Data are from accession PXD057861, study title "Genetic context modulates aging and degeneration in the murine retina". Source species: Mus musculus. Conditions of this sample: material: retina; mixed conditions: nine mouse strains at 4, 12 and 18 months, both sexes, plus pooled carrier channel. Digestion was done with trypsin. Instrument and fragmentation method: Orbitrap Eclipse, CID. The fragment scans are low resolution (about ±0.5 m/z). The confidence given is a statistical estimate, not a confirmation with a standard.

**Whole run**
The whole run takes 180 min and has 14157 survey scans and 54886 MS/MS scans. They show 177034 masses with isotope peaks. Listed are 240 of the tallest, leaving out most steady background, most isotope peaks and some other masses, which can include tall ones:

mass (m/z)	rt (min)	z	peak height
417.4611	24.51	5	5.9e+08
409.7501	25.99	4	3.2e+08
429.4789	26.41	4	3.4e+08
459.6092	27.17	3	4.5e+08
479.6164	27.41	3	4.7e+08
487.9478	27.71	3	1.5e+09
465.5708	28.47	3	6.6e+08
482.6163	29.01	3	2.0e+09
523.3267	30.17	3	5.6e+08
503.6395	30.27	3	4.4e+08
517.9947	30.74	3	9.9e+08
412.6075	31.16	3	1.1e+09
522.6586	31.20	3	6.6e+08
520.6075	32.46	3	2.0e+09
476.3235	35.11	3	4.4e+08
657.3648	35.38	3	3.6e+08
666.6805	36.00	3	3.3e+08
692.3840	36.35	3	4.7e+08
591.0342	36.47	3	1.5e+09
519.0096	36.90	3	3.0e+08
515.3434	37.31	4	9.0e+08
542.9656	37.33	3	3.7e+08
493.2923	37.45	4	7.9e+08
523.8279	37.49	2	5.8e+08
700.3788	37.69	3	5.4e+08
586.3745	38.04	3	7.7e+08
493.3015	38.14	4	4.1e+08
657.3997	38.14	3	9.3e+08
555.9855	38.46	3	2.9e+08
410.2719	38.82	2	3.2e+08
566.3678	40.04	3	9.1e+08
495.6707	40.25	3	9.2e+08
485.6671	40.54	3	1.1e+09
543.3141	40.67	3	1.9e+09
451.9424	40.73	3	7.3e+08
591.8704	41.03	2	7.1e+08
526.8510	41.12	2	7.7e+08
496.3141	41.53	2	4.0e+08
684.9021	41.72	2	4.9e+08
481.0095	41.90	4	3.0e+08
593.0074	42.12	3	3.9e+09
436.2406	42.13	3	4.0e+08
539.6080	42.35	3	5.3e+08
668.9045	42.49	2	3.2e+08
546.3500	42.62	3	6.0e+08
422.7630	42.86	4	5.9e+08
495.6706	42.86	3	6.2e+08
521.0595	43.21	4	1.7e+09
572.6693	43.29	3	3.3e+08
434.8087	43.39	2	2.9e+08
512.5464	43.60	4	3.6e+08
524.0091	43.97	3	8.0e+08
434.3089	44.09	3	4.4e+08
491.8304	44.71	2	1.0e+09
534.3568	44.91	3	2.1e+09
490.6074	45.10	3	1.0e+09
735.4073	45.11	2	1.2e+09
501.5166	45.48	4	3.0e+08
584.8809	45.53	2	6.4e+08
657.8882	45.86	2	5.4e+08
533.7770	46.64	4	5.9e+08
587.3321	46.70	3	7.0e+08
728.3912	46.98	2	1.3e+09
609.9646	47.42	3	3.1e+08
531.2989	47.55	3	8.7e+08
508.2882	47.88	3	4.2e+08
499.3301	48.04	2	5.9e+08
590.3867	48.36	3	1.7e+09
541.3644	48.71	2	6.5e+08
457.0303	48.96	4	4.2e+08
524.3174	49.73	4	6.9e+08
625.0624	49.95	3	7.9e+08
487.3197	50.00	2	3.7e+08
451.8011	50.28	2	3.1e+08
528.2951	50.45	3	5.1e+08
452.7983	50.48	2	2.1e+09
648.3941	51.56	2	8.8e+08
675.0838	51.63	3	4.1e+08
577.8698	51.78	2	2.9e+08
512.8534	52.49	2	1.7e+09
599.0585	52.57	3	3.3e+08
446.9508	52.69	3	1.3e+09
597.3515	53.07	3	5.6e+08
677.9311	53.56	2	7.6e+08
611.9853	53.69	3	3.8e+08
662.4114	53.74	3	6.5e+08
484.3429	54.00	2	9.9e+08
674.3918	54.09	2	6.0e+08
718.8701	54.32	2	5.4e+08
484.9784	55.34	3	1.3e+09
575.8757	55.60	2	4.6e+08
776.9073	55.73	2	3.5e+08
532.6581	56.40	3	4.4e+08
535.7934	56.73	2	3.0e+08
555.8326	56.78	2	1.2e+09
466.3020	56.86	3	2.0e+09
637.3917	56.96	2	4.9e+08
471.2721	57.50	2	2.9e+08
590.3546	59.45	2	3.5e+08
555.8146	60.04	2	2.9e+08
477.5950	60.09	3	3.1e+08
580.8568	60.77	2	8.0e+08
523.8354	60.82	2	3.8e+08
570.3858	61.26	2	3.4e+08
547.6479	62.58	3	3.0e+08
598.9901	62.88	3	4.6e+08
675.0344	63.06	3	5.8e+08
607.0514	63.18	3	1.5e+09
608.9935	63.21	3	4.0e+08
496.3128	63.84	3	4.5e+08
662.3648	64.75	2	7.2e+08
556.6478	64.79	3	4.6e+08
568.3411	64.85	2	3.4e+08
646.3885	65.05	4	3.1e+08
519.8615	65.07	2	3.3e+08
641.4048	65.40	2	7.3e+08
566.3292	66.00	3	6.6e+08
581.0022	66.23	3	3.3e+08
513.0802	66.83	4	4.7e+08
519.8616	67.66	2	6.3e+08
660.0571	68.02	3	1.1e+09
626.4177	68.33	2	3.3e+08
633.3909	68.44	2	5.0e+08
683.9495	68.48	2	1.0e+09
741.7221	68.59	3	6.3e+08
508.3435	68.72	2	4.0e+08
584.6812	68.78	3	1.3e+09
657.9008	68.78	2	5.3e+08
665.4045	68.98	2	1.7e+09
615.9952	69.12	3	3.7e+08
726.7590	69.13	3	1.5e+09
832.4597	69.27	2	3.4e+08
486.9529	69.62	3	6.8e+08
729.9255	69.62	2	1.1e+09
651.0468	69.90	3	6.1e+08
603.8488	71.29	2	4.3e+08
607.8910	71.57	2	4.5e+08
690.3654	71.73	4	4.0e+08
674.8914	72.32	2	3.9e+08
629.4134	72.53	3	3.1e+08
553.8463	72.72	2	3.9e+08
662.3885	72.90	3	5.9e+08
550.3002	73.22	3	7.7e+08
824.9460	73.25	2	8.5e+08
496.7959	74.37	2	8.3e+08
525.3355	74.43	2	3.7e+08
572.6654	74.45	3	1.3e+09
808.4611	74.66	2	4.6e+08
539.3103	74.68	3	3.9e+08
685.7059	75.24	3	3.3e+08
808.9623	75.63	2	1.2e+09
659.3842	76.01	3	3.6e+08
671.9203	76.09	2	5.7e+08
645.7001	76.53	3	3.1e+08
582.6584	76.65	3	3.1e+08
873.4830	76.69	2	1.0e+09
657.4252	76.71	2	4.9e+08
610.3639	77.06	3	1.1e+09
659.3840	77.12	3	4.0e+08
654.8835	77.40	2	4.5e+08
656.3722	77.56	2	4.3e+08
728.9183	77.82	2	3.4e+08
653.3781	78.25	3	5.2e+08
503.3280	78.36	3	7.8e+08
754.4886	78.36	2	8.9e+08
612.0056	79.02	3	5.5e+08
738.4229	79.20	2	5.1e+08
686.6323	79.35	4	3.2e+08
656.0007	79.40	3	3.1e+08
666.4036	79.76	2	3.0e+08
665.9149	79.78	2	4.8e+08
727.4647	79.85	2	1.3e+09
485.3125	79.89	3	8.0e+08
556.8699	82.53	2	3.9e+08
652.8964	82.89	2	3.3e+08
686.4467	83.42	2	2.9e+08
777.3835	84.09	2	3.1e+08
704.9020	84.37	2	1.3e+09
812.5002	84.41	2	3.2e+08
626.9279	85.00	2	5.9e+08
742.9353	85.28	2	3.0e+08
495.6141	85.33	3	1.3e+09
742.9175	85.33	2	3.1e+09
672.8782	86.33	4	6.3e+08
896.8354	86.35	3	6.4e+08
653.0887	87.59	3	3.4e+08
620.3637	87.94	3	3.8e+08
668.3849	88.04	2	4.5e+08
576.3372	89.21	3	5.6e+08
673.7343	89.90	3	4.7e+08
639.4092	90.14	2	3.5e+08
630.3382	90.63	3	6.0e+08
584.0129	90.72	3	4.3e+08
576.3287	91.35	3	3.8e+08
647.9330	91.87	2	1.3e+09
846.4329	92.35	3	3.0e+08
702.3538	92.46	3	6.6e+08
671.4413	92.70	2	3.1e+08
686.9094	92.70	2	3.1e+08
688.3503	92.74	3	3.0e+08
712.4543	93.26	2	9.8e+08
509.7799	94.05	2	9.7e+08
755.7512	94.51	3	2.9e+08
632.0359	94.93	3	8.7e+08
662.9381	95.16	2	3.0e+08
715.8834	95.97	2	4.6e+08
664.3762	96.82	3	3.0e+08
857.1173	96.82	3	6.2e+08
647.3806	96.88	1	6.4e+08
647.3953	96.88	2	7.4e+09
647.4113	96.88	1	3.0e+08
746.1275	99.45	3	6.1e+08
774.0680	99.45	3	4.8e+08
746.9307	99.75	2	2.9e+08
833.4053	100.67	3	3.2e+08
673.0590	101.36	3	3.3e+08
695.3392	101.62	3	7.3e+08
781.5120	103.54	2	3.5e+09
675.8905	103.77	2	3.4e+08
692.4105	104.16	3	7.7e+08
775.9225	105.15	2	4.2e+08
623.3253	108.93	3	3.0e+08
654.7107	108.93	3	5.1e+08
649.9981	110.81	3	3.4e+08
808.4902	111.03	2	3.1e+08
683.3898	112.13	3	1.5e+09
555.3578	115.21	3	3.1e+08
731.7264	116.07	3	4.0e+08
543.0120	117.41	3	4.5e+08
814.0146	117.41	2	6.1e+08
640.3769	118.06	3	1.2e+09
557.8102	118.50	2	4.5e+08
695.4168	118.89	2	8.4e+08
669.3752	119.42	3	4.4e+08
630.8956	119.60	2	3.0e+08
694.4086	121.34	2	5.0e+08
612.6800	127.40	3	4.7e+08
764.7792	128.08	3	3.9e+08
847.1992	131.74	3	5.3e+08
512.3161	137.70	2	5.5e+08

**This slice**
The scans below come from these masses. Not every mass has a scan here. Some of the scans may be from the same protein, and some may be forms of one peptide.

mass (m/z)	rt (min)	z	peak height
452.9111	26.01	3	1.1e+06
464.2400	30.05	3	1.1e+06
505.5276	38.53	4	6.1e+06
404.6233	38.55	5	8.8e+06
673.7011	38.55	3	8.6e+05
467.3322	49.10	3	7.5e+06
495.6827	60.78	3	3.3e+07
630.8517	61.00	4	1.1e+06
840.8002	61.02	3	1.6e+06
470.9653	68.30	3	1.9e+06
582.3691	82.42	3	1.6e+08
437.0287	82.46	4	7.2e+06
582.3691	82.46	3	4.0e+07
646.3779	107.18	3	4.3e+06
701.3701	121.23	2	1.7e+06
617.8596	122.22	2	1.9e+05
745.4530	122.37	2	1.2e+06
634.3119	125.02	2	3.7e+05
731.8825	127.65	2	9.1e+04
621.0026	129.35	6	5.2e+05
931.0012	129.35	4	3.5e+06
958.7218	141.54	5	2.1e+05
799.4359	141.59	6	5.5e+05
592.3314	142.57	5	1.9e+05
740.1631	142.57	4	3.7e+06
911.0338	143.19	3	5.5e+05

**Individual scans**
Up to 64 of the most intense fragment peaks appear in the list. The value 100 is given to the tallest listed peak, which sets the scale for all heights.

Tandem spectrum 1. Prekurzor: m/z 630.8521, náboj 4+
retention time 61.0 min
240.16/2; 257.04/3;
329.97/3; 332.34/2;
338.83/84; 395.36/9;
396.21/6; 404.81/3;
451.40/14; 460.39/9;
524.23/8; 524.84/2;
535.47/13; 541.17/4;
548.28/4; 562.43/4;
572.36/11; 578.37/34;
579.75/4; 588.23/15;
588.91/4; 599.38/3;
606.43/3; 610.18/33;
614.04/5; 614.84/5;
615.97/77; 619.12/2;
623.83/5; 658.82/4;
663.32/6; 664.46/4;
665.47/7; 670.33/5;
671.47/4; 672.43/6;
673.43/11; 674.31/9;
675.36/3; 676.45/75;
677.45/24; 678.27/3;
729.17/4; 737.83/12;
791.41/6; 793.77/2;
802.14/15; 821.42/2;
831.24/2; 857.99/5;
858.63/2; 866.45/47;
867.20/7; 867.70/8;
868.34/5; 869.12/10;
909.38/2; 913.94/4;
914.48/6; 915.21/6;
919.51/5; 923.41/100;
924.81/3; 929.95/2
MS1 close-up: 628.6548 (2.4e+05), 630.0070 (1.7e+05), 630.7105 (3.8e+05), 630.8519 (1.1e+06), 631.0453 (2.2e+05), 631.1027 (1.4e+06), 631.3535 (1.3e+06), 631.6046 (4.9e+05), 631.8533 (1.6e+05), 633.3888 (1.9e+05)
Suggested sequence: [TMTpro]-VMQQQQQATQQQLPQK[TMTpro]
Match probability: 99%
Next best: n/a
Source protein: Splicing factor 3A subunit 1 (Sf3a1, Q8K4Z5)
Marked peaks: 451.40 [y1], 676.45 [y3], 338.83 [y3++], 395.36 [y4++], 673.43 [y9++], 737.83 [y10++], 535.47 [b2], 663.32 [b3], 791.41 [b4], 919.51 [b5], 460.39 [b5++], 524.23 [b6++], 866.45 [b12++], 923.41 [b13++], 677.45 [y3 isotope]

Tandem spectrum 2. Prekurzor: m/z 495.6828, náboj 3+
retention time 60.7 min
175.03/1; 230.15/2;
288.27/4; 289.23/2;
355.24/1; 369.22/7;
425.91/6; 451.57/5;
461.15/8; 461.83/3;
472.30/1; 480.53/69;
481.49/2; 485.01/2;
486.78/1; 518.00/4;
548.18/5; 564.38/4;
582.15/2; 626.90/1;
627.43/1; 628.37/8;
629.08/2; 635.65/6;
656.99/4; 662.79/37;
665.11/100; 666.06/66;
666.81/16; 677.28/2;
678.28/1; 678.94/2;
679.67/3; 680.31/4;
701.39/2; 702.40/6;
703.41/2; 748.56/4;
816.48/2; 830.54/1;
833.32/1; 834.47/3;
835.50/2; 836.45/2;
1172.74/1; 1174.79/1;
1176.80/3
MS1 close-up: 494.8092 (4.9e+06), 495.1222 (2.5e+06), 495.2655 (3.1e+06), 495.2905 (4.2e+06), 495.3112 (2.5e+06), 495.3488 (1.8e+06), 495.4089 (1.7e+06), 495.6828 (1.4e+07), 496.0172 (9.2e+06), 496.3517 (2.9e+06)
Suggested sequence: unassigned

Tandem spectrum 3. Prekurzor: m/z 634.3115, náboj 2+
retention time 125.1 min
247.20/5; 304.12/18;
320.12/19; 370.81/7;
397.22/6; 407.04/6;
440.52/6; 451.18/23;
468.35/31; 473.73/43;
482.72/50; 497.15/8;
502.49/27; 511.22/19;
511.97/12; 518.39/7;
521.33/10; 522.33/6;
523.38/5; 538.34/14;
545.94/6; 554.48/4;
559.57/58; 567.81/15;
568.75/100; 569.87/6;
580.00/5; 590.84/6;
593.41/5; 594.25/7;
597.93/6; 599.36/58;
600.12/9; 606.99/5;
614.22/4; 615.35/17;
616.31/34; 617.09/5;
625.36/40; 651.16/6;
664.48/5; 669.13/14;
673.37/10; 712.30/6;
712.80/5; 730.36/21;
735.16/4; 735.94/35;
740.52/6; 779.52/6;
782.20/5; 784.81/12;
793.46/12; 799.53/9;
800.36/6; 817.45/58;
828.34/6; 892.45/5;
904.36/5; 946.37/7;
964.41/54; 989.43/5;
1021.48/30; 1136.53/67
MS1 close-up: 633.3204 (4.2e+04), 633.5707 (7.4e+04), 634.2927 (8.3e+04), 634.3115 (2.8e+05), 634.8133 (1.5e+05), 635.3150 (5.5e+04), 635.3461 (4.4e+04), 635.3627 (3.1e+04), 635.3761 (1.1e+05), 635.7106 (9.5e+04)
Suggested sequence: [TMTpro]-YFDSFGDL
Match probability: 99%
Next best: n/a
Source protein: Hemoglobin subunit beta-1 (Hbb-b1, P02088) (or a close relative)
Marked peaks: 247.20 [y2], 304.12 [y3], 451.18 [y4], 538.34 [y5], 468.35 [b1], 615.35 [b2], 730.36 [b3], 817.45 [b4], 964.41 [b5], 1021.48 [b6], 1136.53 [b7], 712.30 [b3-H2O], 799.53 [b4-H2O], 946.37 [b5-H2O], 625.36 [p-H2O++]

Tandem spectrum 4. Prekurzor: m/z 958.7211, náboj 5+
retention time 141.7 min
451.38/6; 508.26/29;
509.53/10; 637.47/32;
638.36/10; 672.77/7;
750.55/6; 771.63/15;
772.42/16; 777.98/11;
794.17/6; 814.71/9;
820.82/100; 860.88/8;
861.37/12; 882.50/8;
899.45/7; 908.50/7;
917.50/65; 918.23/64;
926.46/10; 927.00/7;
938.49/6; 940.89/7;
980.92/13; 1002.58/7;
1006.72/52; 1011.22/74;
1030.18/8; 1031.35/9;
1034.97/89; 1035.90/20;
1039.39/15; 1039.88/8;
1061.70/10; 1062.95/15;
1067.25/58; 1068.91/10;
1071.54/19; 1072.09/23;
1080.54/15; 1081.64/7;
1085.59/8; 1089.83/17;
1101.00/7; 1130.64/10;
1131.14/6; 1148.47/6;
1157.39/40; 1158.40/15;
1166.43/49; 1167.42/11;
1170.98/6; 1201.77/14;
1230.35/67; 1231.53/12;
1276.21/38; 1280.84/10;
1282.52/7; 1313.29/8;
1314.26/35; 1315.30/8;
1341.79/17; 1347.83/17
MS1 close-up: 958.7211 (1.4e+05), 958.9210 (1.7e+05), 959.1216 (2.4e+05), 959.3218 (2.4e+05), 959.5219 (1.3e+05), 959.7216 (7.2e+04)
Suggested sequence: [TMTpro]-VAEQVGIDK[TMTpro]GDIPDLTQAPSSLMETLEQHLNTLEGK[TMTpro]
Match probability: 90%
Next best: n/a
Source protein: Clathrin coat assembly protein AP180 (Snap91, Q61548)
Marked peaks: 451.38 [y1], 508.26 [y2], 637.47 [y3], 750.55 [y4], 1166.43 [y18++], 777.98 [y18+++], 1201.77 [y19++], 861.37 [b11++], 917.50 [b12++], 1130.64 [b16++], 1230.35 [b18++], 1061.70 [y7-NH3], 1313.29 [b20-H2O++], 638.36 [y3 isotope]

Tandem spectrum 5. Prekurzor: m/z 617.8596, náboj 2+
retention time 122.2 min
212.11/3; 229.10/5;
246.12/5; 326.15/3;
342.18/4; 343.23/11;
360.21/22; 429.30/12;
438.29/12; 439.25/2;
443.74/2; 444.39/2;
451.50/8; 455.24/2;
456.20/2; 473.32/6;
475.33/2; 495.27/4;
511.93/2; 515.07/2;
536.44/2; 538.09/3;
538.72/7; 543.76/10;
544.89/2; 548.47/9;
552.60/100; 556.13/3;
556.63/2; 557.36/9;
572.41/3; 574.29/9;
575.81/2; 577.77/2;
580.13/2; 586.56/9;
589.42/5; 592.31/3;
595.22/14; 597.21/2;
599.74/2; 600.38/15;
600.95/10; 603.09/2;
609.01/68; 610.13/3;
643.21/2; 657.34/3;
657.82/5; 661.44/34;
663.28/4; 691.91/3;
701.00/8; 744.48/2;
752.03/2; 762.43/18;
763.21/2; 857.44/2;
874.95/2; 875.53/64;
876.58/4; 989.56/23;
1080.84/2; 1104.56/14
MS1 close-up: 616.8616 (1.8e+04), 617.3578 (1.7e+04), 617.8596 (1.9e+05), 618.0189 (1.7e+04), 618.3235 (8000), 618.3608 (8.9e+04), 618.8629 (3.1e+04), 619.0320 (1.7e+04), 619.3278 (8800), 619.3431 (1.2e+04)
Suggested sequence: [TMTpro]-GWLTINNI
Match probability: 99%
Next best: n/a
Source protein: Dynamin-1 (Dnm1, P39053) (or a close relative)
Marked peaks: 246.12 [y2], 360.21 [y3], 473.32 [y4], 574.29 [y5], 548.47 [b2], 661.44 [b3], 762.43 [b4], 875.53 [b5], 989.56 [b6], 229.10 [y2-NH3], 342.18 [y3-H2O], 343.23 [y3-NH3], 456.20 [y4-NH3], 557.36 [y5-NH3], 744.48 [b4-H2O], 857.44 [b5-H2O], 609.01 [p-H2O++], 876.58 [b5 isotope]

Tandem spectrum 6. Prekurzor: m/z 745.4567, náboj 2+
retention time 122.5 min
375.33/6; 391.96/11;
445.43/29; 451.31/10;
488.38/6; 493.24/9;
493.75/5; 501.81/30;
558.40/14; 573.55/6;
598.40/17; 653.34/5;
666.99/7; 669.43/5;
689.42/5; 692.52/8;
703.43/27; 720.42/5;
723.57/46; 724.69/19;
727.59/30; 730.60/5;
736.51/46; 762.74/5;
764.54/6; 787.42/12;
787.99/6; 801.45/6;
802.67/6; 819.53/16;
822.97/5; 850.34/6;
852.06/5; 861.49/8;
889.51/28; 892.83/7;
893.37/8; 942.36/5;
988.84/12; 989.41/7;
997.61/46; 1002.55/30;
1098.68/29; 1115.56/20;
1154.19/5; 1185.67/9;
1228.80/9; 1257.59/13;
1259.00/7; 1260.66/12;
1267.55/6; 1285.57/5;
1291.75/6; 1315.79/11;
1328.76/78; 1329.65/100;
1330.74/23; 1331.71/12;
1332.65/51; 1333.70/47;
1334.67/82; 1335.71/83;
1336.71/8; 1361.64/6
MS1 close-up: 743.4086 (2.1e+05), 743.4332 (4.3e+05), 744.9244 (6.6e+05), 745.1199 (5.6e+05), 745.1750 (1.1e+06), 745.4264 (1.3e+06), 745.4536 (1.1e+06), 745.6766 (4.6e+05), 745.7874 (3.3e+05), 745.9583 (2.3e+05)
Suggested sequence: [TMTpro]-STPLWLLLSR
Match probability: 99%
Next best: n/a
Source protein: Pre-mRNA-processing factor 6 (Prpf6, Q91YR7)
Marked peaks: 375.33 [y3], 488.38 [y4], 787.42 [y6], 997.61 [y8], 1098.68 [y9], 493.24 [b2], 703.43 [b4], 889.51 [b5], 1002.55 [b6], 1115.56 [b7], 1228.80 [b8], 1315.79 [b9], 861.49 [a5], 736.51 [p-H2O++]

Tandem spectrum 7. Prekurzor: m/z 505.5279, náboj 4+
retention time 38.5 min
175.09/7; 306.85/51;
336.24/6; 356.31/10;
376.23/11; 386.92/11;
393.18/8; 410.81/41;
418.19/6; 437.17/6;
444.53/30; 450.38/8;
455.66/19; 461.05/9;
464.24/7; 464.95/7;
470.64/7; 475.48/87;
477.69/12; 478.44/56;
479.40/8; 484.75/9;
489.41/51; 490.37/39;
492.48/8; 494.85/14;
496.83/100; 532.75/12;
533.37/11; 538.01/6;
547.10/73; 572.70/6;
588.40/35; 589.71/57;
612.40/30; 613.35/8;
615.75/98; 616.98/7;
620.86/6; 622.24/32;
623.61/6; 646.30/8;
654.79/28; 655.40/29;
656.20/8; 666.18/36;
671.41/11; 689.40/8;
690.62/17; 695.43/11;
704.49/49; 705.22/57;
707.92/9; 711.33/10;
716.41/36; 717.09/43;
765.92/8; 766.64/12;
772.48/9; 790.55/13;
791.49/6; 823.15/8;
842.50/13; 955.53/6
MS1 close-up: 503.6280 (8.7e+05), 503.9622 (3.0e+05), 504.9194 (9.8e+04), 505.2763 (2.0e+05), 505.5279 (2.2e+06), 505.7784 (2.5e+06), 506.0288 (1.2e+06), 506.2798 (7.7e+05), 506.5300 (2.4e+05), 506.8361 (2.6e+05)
Suggested sequence: [TMTpro]-ALVTTHHLMVHGNER
Match probability: 99%
Next best: n/a
Source protein: Clathrin coat assembly protein AP180 (Snap91, Q61548)
Marked peaks: 175.09 [y1], 418.19 [y3], 475.48 [y4], 612.40 [y5], 306.85 [y5++], 711.33 [y6], 842.50 [y7], 955.53 [y8], 478.44 [y8++], 547.10 [y9++], 410.81 [y10+++], 666.18 [y11++], 444.53 [y11+++], 716.41 [y12++], 765.92 [y13++], 376.23 [b1], 489.41 [b2], 588.40 [b3], 689.40 [b4], 790.55 [b5], 532.75 [b7++], 589.71 [b8++], 704.49 [b10++], 538.01 [y9-H2O++], 615.75 [y10++ or b14+++], 613.35 [y5 isotope], 791.49 [b5 isotope]

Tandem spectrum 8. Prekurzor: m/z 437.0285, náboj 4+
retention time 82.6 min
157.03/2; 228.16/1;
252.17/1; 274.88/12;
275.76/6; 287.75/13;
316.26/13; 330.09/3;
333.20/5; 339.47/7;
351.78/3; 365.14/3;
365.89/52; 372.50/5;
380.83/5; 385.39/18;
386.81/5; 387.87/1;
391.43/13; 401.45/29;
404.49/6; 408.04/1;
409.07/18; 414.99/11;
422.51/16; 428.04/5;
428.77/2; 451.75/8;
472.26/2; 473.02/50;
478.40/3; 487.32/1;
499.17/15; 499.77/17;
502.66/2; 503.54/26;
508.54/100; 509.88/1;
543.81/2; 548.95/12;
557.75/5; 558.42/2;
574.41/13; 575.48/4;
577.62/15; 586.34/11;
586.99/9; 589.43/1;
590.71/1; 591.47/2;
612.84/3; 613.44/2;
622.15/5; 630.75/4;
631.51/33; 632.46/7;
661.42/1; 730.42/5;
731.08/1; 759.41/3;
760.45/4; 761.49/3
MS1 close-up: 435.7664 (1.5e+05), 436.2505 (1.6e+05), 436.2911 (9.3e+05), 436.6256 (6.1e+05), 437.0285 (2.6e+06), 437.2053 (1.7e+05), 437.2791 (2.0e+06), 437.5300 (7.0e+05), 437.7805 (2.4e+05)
Suggested sequence: [TMTpro]-VVAGVATALAHK[TMTpro]
Match probability: 99%
Next best: n/a
Source protein: Hemoglobin subunit beta-1 (Hbb-b1, P02088) (or a close relative)
Marked peaks: 422.51 [y5++], 473.02 [y6++], 508.54 [y7++], 586.34 [y9++], 391.43 [y9+++], 622.15 [y10++], 404.49 [b1], 503.54 [b2], 574.41 [b3], 631.51 [b4], 365.89 [b5++], 401.45 [b6++], 548.95 [y8-H2O++], 577.62 [y9-H2O++], 575.48 [b3 isotope], 632.46 [b4 isotope]

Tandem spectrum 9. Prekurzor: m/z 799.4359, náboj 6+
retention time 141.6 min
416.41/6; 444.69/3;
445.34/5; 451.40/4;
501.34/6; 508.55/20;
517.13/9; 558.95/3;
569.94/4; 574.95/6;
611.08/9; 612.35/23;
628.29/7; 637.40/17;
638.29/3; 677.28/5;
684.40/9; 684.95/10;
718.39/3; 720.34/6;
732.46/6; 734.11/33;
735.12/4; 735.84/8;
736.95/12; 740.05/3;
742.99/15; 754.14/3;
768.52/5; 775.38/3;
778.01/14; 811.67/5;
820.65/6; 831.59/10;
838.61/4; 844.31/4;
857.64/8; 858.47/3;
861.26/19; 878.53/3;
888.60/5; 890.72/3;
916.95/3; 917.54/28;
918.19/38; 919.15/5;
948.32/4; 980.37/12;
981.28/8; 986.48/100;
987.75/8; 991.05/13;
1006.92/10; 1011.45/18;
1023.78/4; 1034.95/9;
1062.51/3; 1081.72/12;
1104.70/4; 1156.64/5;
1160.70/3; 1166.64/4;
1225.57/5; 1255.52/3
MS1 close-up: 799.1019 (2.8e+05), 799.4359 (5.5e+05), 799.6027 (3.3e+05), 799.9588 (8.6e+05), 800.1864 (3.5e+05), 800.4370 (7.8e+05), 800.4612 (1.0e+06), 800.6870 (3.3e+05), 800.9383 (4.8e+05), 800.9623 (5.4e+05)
Suggested sequence: [TMTpro]-VAEQVGIDK[TMTpro]GDIPDLTQAPSSLMETLEQHLNTLEGK[TMTpro] picked at isotope +2
Match probability: 80%
Next best: [TMTpro]-VAEQVGIDK[TMTpro]GDIPDLTQAPSSLMETLEQHLN[Deamidated]TLEGK[TMTpro] picked at isotope +1, 5%
The extra dalton could be deamidation or an isotope peak.
Source protein: Clathrin coat assembly protein AP180 (Snap91, Q61548)
Marked peaks, assuming the first: 451.40 [y1], 508.55 [y2], 637.40 [y3], 736.95 [y10++], 778.01 [y18+++], 986.48 [y24+++], 1081.72 [y27+++], 831.59 [b5], 888.60 [b6], 861.26 [b11++], 917.54 [b12++], 638.29 [y3 isotope]

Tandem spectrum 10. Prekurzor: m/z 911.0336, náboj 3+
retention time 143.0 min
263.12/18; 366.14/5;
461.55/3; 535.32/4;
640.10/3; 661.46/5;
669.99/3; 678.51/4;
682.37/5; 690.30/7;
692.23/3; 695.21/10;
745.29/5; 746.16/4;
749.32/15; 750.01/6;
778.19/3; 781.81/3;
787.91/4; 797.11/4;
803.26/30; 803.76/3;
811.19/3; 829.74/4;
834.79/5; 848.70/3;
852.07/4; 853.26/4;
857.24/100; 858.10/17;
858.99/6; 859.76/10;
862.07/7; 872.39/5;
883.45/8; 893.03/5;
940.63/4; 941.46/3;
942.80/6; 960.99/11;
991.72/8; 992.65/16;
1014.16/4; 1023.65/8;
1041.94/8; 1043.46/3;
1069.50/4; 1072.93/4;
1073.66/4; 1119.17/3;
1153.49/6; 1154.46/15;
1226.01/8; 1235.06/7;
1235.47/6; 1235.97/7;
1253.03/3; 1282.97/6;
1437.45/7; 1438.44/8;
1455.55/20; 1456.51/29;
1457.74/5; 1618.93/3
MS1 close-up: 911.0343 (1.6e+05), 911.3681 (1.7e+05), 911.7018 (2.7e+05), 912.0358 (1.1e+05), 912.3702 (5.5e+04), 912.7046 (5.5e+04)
Suggested sequence: unidentified

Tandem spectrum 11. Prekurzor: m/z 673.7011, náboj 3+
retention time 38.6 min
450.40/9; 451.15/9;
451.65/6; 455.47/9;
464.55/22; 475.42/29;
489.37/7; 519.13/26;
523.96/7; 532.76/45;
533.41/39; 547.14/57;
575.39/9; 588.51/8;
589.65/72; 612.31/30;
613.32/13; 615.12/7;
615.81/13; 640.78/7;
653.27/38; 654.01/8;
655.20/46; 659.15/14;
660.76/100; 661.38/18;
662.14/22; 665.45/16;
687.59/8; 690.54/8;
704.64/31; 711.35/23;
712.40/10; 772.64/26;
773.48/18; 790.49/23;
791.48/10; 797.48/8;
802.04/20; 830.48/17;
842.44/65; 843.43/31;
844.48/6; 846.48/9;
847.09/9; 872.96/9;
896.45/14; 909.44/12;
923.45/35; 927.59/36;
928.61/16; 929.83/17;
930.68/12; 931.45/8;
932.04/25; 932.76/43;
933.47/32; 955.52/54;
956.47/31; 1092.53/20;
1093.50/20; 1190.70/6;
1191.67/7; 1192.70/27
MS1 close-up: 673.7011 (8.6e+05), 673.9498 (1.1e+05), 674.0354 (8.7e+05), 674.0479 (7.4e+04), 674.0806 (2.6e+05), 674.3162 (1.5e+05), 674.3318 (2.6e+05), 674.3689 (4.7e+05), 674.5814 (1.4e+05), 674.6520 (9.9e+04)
Same neutral mass as scan 7, at another charge and at about the same time. Recurring here: that scan's b7++, b8++, b10++, y5, y6, y7, y8 and y9++.
Suggested sequence: [TMTpro]-ALVTTHHLMVHGNER
Match probability: 99%
Next best: n/a
Source protein: Clathrin coat assembly protein AP180 (Snap91, Q61548)
Marked peaks: 612.31 [y5], 711.35 [y6], 842.44 [y7], 955.52 [y8], 1092.53 [y9], 547.14 [y9++], 489.37 [b2], 588.51 [b3], 790.49 [b5], 927.59 [b6], 464.55 [b6++], 532.76 [b7++], 589.65 [b8++], 655.20 [b9++], 704.64 [b10++], 923.45 [b14++], 523.96 [b7-H2O++], 613.32 [y5 isotope], 712.40 [y6 isotope], 791.48 [b5 isotope], 843.43 [y7 isotope], 928.61 [b6 isotope], 956.47 [y8 isotope]

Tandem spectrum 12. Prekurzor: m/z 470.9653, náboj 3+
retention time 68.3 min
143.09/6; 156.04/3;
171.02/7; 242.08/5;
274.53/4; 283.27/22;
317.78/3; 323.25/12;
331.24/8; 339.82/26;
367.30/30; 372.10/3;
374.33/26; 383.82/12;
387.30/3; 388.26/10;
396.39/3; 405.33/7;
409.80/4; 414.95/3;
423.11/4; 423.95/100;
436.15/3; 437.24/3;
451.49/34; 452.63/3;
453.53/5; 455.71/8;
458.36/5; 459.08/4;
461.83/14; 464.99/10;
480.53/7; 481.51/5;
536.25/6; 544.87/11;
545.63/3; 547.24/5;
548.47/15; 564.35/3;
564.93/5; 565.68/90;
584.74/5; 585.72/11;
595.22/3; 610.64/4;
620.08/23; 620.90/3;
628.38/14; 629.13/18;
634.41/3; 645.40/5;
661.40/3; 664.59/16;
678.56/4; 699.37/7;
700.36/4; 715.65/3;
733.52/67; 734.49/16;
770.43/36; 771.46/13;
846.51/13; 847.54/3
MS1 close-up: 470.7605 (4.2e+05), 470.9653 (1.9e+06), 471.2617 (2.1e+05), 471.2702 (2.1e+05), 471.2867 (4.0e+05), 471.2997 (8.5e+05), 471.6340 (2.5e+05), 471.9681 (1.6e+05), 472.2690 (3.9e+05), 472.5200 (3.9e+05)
Suggested sequence: [TMTpro]-SLDLLNK[TMTpro]
Match probability: 75%
Next best: [TMTpro]-LISDINK[TMTpro], 20%
More than one sequence is compatible with the scan.
Source protein: Coiled-coil domain-containing protein 141 (Ccdc141, E9Q8Q6), if the peptide is right
Marked peaks, assuming the first: 451.49 [y1], 565.68 [y2], 283.27 [y2++], 678.56 [y3], 339.82 [y3++], 396.39 [y4++], 733.52 [b4], 367.30 [b4++], 846.51 [b5], 423.95 [b5++], 548.47 [y2-NH3], 464.99 [p-H2O+++], 452.63 [y1 isotope], 734.49 [b4 isotope], 847.54 [b5 isotope]

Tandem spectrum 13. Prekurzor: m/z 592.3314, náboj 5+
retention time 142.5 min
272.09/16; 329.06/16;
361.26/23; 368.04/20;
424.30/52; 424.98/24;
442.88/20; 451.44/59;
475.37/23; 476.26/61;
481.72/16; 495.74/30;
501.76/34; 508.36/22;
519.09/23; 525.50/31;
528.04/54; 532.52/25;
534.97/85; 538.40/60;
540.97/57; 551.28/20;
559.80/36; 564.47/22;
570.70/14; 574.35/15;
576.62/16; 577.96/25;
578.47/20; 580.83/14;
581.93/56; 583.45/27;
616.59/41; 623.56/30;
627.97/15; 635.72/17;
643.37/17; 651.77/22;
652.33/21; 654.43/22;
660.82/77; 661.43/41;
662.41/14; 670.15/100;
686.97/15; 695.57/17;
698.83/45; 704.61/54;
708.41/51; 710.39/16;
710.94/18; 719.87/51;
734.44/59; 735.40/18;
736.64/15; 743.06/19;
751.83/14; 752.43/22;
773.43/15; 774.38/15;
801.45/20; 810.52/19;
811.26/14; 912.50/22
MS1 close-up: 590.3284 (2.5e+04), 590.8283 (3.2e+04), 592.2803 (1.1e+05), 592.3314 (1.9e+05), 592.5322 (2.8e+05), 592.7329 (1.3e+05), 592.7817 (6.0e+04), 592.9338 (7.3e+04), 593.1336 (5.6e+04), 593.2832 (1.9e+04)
Suggested sequence: [TMTpro]-GLGSDLDSSLASLVGNLGISGTTSK[TMTpro]
Match probability: 90%
Next best: n/a
Source protein: Clathrin coat assembly protein AP180 (Snap91, Q61548)
Marked peaks: 451.44 [y1], 538.40 [y2], 528.04 [y8++], 670.15 [y11++], 719.87 [y12++], 475.37 [b2], 532.52 [b3], 734.44 [b5], 704.61 [b12++], 810.52 [b14++ or y14-H2O++], 735.40 [b5 isotope]

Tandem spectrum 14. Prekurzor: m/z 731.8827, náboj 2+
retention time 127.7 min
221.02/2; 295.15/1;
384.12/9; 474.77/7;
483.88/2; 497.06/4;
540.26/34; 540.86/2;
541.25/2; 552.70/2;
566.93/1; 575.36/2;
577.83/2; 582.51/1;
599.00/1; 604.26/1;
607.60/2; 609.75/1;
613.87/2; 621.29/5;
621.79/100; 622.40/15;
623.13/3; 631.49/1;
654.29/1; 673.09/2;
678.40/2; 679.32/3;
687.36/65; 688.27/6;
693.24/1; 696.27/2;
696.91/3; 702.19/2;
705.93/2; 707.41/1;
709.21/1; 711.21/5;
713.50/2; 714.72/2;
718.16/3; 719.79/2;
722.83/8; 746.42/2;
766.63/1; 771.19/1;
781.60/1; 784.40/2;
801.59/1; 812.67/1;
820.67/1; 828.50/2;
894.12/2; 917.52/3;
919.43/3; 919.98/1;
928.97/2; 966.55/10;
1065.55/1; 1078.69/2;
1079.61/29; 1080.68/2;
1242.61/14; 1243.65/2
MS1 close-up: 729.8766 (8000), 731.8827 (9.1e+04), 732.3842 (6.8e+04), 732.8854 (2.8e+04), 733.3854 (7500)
Suggested sequence: [TMTpro]-ADINTFIYMA
Match probability: 99%
Next best: n/a
Source protein: Cullin-5 (Cul5, Q9D5V5)
Marked peaks: 221.02 [y2], 384.12 [y3], 497.06 [y4], 718.16 [b4], 966.55 [b6], 1079.61 [b7], 1242.61 [b8], 722.83 [p-H2O++], 1080.68 [b7 isotope], 1243.65 [b8 isotope]

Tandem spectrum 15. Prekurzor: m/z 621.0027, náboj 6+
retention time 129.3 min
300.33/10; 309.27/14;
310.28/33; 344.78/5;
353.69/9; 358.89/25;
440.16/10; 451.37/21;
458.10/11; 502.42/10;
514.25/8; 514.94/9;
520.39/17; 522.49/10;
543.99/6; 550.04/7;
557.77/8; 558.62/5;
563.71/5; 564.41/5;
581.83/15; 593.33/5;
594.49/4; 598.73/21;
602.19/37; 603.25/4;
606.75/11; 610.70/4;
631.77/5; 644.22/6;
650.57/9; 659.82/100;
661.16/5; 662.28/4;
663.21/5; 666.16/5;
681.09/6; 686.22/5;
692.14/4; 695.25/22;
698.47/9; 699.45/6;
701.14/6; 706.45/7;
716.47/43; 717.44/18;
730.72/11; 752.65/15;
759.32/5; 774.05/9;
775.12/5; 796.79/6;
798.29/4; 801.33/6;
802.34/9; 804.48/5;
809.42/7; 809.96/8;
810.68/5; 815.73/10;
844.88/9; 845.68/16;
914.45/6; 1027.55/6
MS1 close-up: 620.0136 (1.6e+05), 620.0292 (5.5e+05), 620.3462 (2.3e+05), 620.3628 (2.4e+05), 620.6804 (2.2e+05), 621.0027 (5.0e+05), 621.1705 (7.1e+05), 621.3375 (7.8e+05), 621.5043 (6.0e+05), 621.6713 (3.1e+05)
Suggested sequence: [TMTpro]-GASPVPESSLTADLLSVDAFAAPSPASTASPAK[TMTpro]
Match probability: 90%
Next best: n/a
Source protein: Clathrin coat assembly protein AP180 (Snap91, Q61548)
Marked peaks: 451.37 [y1], 522.49 [y2], 310.28 [y3++], 706.45 [y4], 353.69 [y4++], 659.82 [y11++], 695.25 [y12++], 730.72 [y13++], 520.39 [b3], 716.47 [b5], 815.73 [b14++], 502.42 [b3-H2O], 698.47 [b5-H2O], 717.44 [b5 isotope]

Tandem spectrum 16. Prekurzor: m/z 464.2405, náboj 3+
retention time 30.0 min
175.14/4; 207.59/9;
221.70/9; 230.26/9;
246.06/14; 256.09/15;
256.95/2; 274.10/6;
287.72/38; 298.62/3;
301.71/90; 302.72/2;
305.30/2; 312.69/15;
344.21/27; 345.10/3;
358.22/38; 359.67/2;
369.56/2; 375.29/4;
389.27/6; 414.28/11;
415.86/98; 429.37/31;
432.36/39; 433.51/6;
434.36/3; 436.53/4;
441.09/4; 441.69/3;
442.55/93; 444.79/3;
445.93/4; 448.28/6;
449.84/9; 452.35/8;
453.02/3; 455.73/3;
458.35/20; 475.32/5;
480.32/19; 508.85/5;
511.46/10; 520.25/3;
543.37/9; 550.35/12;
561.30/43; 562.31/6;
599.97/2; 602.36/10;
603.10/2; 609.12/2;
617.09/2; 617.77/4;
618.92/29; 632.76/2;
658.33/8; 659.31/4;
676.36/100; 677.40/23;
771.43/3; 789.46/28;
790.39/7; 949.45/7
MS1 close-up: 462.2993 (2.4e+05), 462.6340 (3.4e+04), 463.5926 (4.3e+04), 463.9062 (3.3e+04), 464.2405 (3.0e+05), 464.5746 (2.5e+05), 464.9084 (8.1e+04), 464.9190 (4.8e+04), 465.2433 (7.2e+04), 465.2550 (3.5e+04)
Suggested sequence: [TMTpro]-HC[Carbamidomethyl]LDEGTVR
Match probability: 99%
Next best: n/a
Source protein: Centromere protein V (Cenpv, Q9CXS4)
Marked peaks: 175.14 [y1], 375.29 [y3], 432.36 [y4], 561.30 [y5], 676.36 [y6], 789.46 [y7], 949.45 [y8], 475.32 [y8++], 221.70 [b1++], 602.36 [b2], 301.71 [b2++], 415.86 [b4++], 480.32 [b5++], 508.85 [b6++], 543.37 [y5-H2O], 658.33 [y6-H2O], 771.43 [y7-H2O], 550.35 [b7-H2O++], 358.22 [b3++ or y3-NH3], 414.28 [a1 or y4-H2O], 458.35 [p-H2O+++], 433.51 [y4 isotope], 562.31 [y5 isotope], 677.40 [y6 isotope], 790.39 [y7 isotope]

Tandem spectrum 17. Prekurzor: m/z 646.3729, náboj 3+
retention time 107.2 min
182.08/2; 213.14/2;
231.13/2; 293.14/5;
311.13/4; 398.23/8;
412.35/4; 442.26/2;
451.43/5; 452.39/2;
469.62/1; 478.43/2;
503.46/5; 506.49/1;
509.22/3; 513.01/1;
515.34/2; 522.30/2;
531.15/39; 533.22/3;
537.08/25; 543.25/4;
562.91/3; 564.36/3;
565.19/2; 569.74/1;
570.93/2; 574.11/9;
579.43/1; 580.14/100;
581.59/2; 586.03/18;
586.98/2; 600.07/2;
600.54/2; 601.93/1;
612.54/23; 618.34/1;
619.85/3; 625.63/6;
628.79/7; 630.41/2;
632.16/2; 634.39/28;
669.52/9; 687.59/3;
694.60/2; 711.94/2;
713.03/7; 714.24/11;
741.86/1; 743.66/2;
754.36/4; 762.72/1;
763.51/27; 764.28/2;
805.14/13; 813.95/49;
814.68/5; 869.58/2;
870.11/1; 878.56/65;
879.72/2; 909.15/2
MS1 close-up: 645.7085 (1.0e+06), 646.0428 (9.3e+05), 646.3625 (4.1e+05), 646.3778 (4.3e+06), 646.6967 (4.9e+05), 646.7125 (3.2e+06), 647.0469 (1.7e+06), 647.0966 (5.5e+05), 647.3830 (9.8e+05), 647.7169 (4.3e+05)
Suggested sequence: [TMTpro]-RPLVLQLVNSTTEY
Match probability: 99%
Next best: n/a
Source protein: Dynamin-1 (Dnm1, P39053)
Marked peaks: 311.13 [y2], 412.35 [y3], 714.24 [y6], 562.91 [b7++], 612.54 [b8++], 669.52 [b9++], 713.03 [b10++], 763.51 [b11++], 813.95 [b12++], 878.56 [b13++], 293.14 [y2-H2O], 398.23 [y7-H2O++], 805.14 [b12-H2O++]

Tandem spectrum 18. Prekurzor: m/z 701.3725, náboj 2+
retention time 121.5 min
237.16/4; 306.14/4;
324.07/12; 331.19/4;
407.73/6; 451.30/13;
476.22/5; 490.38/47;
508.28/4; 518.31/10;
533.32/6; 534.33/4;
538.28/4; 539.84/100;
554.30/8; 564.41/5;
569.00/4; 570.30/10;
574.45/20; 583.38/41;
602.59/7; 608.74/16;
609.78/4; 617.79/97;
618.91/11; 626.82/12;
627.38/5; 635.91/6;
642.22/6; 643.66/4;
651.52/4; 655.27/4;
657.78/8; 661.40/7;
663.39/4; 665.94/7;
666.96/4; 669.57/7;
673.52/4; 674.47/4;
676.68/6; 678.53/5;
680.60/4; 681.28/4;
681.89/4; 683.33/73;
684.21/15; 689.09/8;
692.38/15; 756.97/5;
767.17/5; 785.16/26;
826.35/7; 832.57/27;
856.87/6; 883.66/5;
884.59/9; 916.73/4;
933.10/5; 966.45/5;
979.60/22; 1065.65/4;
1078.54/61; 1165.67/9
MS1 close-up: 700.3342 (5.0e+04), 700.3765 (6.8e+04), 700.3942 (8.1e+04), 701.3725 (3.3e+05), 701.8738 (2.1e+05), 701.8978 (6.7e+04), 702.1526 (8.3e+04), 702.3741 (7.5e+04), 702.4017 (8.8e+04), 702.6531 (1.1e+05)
Suggested sequence: [TMTpro]-NVVSQFVSSM
Match probability: 99%
Next best: n/a
Source protein: Cytochrome b-c1 complex subunit Rieske, mitochondrial (Uqcrfs1, Q9CR68)
Marked peaks: 237.16 [y2], 324.07 [y3], 570.30 [y5], 785.16 [y7], 884.59 [y8], 518.31 [b2], 832.57 [b5], 979.60 [b6], 1078.54 [b7], 1165.67 [b8], 306.14 [y3-H2O], 681.28 [y6-NH3], 966.45 [y9-NH3], 490.38 [a2], 692.38 [p-H2O++]

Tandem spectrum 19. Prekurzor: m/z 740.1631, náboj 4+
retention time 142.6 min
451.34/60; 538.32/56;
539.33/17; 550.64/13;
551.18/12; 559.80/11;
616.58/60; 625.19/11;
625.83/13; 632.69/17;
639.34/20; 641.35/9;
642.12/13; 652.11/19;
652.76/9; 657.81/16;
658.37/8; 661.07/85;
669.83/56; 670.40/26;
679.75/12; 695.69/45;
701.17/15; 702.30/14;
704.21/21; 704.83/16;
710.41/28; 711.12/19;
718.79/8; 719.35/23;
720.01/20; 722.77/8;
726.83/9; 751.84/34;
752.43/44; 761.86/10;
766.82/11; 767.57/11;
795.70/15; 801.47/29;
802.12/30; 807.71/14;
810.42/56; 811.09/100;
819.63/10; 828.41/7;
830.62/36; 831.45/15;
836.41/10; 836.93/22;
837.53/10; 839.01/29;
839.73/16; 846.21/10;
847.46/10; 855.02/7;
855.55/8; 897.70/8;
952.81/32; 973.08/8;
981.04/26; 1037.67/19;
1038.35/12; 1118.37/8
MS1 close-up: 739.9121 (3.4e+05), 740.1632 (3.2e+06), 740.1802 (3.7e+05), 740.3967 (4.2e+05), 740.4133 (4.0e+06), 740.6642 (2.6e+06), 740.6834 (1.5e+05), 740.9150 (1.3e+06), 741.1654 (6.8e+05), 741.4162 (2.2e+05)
Same neutral mass as scan 13, in a different charge state and at about the same time. Recurring here: that scan's y1, y2 and y11++.
Suggested sequence: [TMTpro]-GLGSDLDSSLASLVGNLGISGTTSK[TMTpro]
Match probability: 90%
Next best: n/a
Source protein: Clathrin coat assembly protein AP180 (Snap91, Q61548)
Marked peaks: 451.34 [y1], 538.32 [y2], 639.34 [y3], 669.83 [y11++], 719.35 [y12++], 819.63 [y14++], 855.02 [y15++], 847.46 [b6], 810.42 [b14++], 839.01 [b15++], 952.81 [b17++], 981.04 [b18++], 1118.37 [b9-H2O], 751.84 [b13-H2O++], 539.33 [y2 isotope]

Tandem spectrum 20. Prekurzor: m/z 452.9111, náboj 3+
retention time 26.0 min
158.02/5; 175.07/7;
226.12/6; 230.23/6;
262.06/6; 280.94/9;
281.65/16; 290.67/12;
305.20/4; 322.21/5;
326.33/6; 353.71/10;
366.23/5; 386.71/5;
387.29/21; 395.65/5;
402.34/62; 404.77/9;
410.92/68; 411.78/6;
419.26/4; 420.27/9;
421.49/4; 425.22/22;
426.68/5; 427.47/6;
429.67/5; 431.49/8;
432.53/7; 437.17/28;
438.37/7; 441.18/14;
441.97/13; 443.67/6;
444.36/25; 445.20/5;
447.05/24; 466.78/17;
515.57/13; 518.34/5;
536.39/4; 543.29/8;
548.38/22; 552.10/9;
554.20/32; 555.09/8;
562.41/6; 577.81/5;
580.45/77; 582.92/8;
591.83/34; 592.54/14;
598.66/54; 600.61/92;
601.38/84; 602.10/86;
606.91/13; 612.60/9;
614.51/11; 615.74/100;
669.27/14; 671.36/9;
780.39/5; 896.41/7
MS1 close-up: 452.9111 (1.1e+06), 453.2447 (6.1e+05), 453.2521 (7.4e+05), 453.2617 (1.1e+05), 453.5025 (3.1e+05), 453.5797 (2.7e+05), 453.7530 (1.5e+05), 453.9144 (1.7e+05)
Suggested sequence: [TMTpro]-RVQDEYSR
Match probability: 99%
Next best: n/a
Source protein: Synaptic vesicle glycoprotein 2A (Sv2a, Q9JIS5)
Marked peaks: 175.07 [y1], 262.06 [y2], 425.22 [y3], 554.20 [y4], 669.27 [y5], 896.41 [y7], 280.94 [b2++], 402.34 [b4++], 466.78 [b5++], 548.38 [b6++], 591.83 [b7++], 543.29 [b2-NH3], 671.36 [b3-NH3], 447.05 [p-H2O+++], 555.09 [y4 isotope]

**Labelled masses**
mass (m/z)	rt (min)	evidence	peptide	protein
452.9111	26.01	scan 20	[TMTpro]-RVQDEYSR	Sv2a
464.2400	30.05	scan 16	[TMTpro]-HC[Carbamidomethyl]LDEGTVR	Cenpv
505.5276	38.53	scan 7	[TMTpro]-ALVTTHHLMVHGNER	Snap91
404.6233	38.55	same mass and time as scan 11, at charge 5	[TMTpro]-ALVTTHHLMVHGNER	Snap91
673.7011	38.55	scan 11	[TMTpro]-ALVTTHHLMVHGNER	Snap91
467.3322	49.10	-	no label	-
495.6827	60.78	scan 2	no label	-
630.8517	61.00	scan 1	[TMTpro]-VMQQQQQATQQQLPQK[TMTpro]	Sf3a1
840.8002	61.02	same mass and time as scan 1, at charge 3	[TMTpro]-VMQQQQQATQQQLPQK[TMTpro]	Sf3a1
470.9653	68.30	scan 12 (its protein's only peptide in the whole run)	[TMTpro]-SLDLLNK[TMTpro] (uncertain)	Ccdc141, if the peptide is right (rests on one peptide)
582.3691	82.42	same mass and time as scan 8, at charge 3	[TMTpro]-VVAGVATALAHK[TMTpro]	Hbb-b1 (or a close relative)
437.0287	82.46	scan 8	[TMTpro]-VVAGVATALAHK[TMTpro]	Hbb-b1 (or a close relative)
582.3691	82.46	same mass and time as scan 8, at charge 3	[TMTpro]-VVAGVATALAHK[TMTpro]	Hbb-b1 (or a close relative)
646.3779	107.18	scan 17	[TMTpro]-RPLVLQLVNSTTEY	Dnm1
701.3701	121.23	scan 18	[TMTpro]-NVVSQFVSSM	Uqcrfs1
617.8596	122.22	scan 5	[TMTpro]-GWLTINNI	Dnm1 (or a close relative)
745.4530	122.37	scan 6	[TMTpro]-STPLWLLLSR	Prpf6
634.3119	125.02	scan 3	[TMTpro]-YFDSFGDL	Hbb-b1 (or a close relative)
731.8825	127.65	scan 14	[TMTpro]-ADINTFIYMA	Cul5
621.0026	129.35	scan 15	[TMTpro]-GASPVPESSLTADLLSVDAFAAPSPASTASPAK[TMTpro]	Snap91
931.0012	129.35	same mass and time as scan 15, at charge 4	[TMTpro]-GASPVPESSLTADLLSVDAFAAPSPASTASPAK[TMTpro]	Snap91
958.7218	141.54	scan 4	[TMTpro]-VAEQVGIDK[TMTpro]GDIPDLTQAPSSLMETLEQHLNTLEGK[TMTpro]	Snap91
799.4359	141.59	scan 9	[TMTpro]-VAEQVGIDK[TMTpro]GDIPDLTQAPSSLMETLEQHLNTLEGK[TMTpro] picked at isotope +2 (uncertain)	Snap91
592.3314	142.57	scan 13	[TMTpro]-GLGSDLDSSLASLVGNLGISGTTSK[TMTpro]	Snap91
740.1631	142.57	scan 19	[TMTpro]-GLGSDLDSSLASLVGNLGISGTTSK[TMTpro]	Snap91
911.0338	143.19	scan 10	no label	-

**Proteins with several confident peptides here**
- Scans 3 and 8: 2 peptides of Hemoglobin subunit beta-1 (Hbb-b1, P02088). These scans cover residues 42-49 and 134-145 of its 147 residues. Each could also come from a close relative.
- Scans 4, 7, 9, 11, 13, 15 and 19: 4 peptides of Clathrin coat assembly protein AP180 (Snap91, Q61548). These scans cover residues 78-92, 253-288, 598-630 and 750-774 of its 901 residues.
- Scans 5 and 17: 2 peptides of Dynamin-1 (Dnm1, P39053). These scans cover residues 67-80 and 524-531 of its 867 residues. 1 of the peptides could also come from a close relative.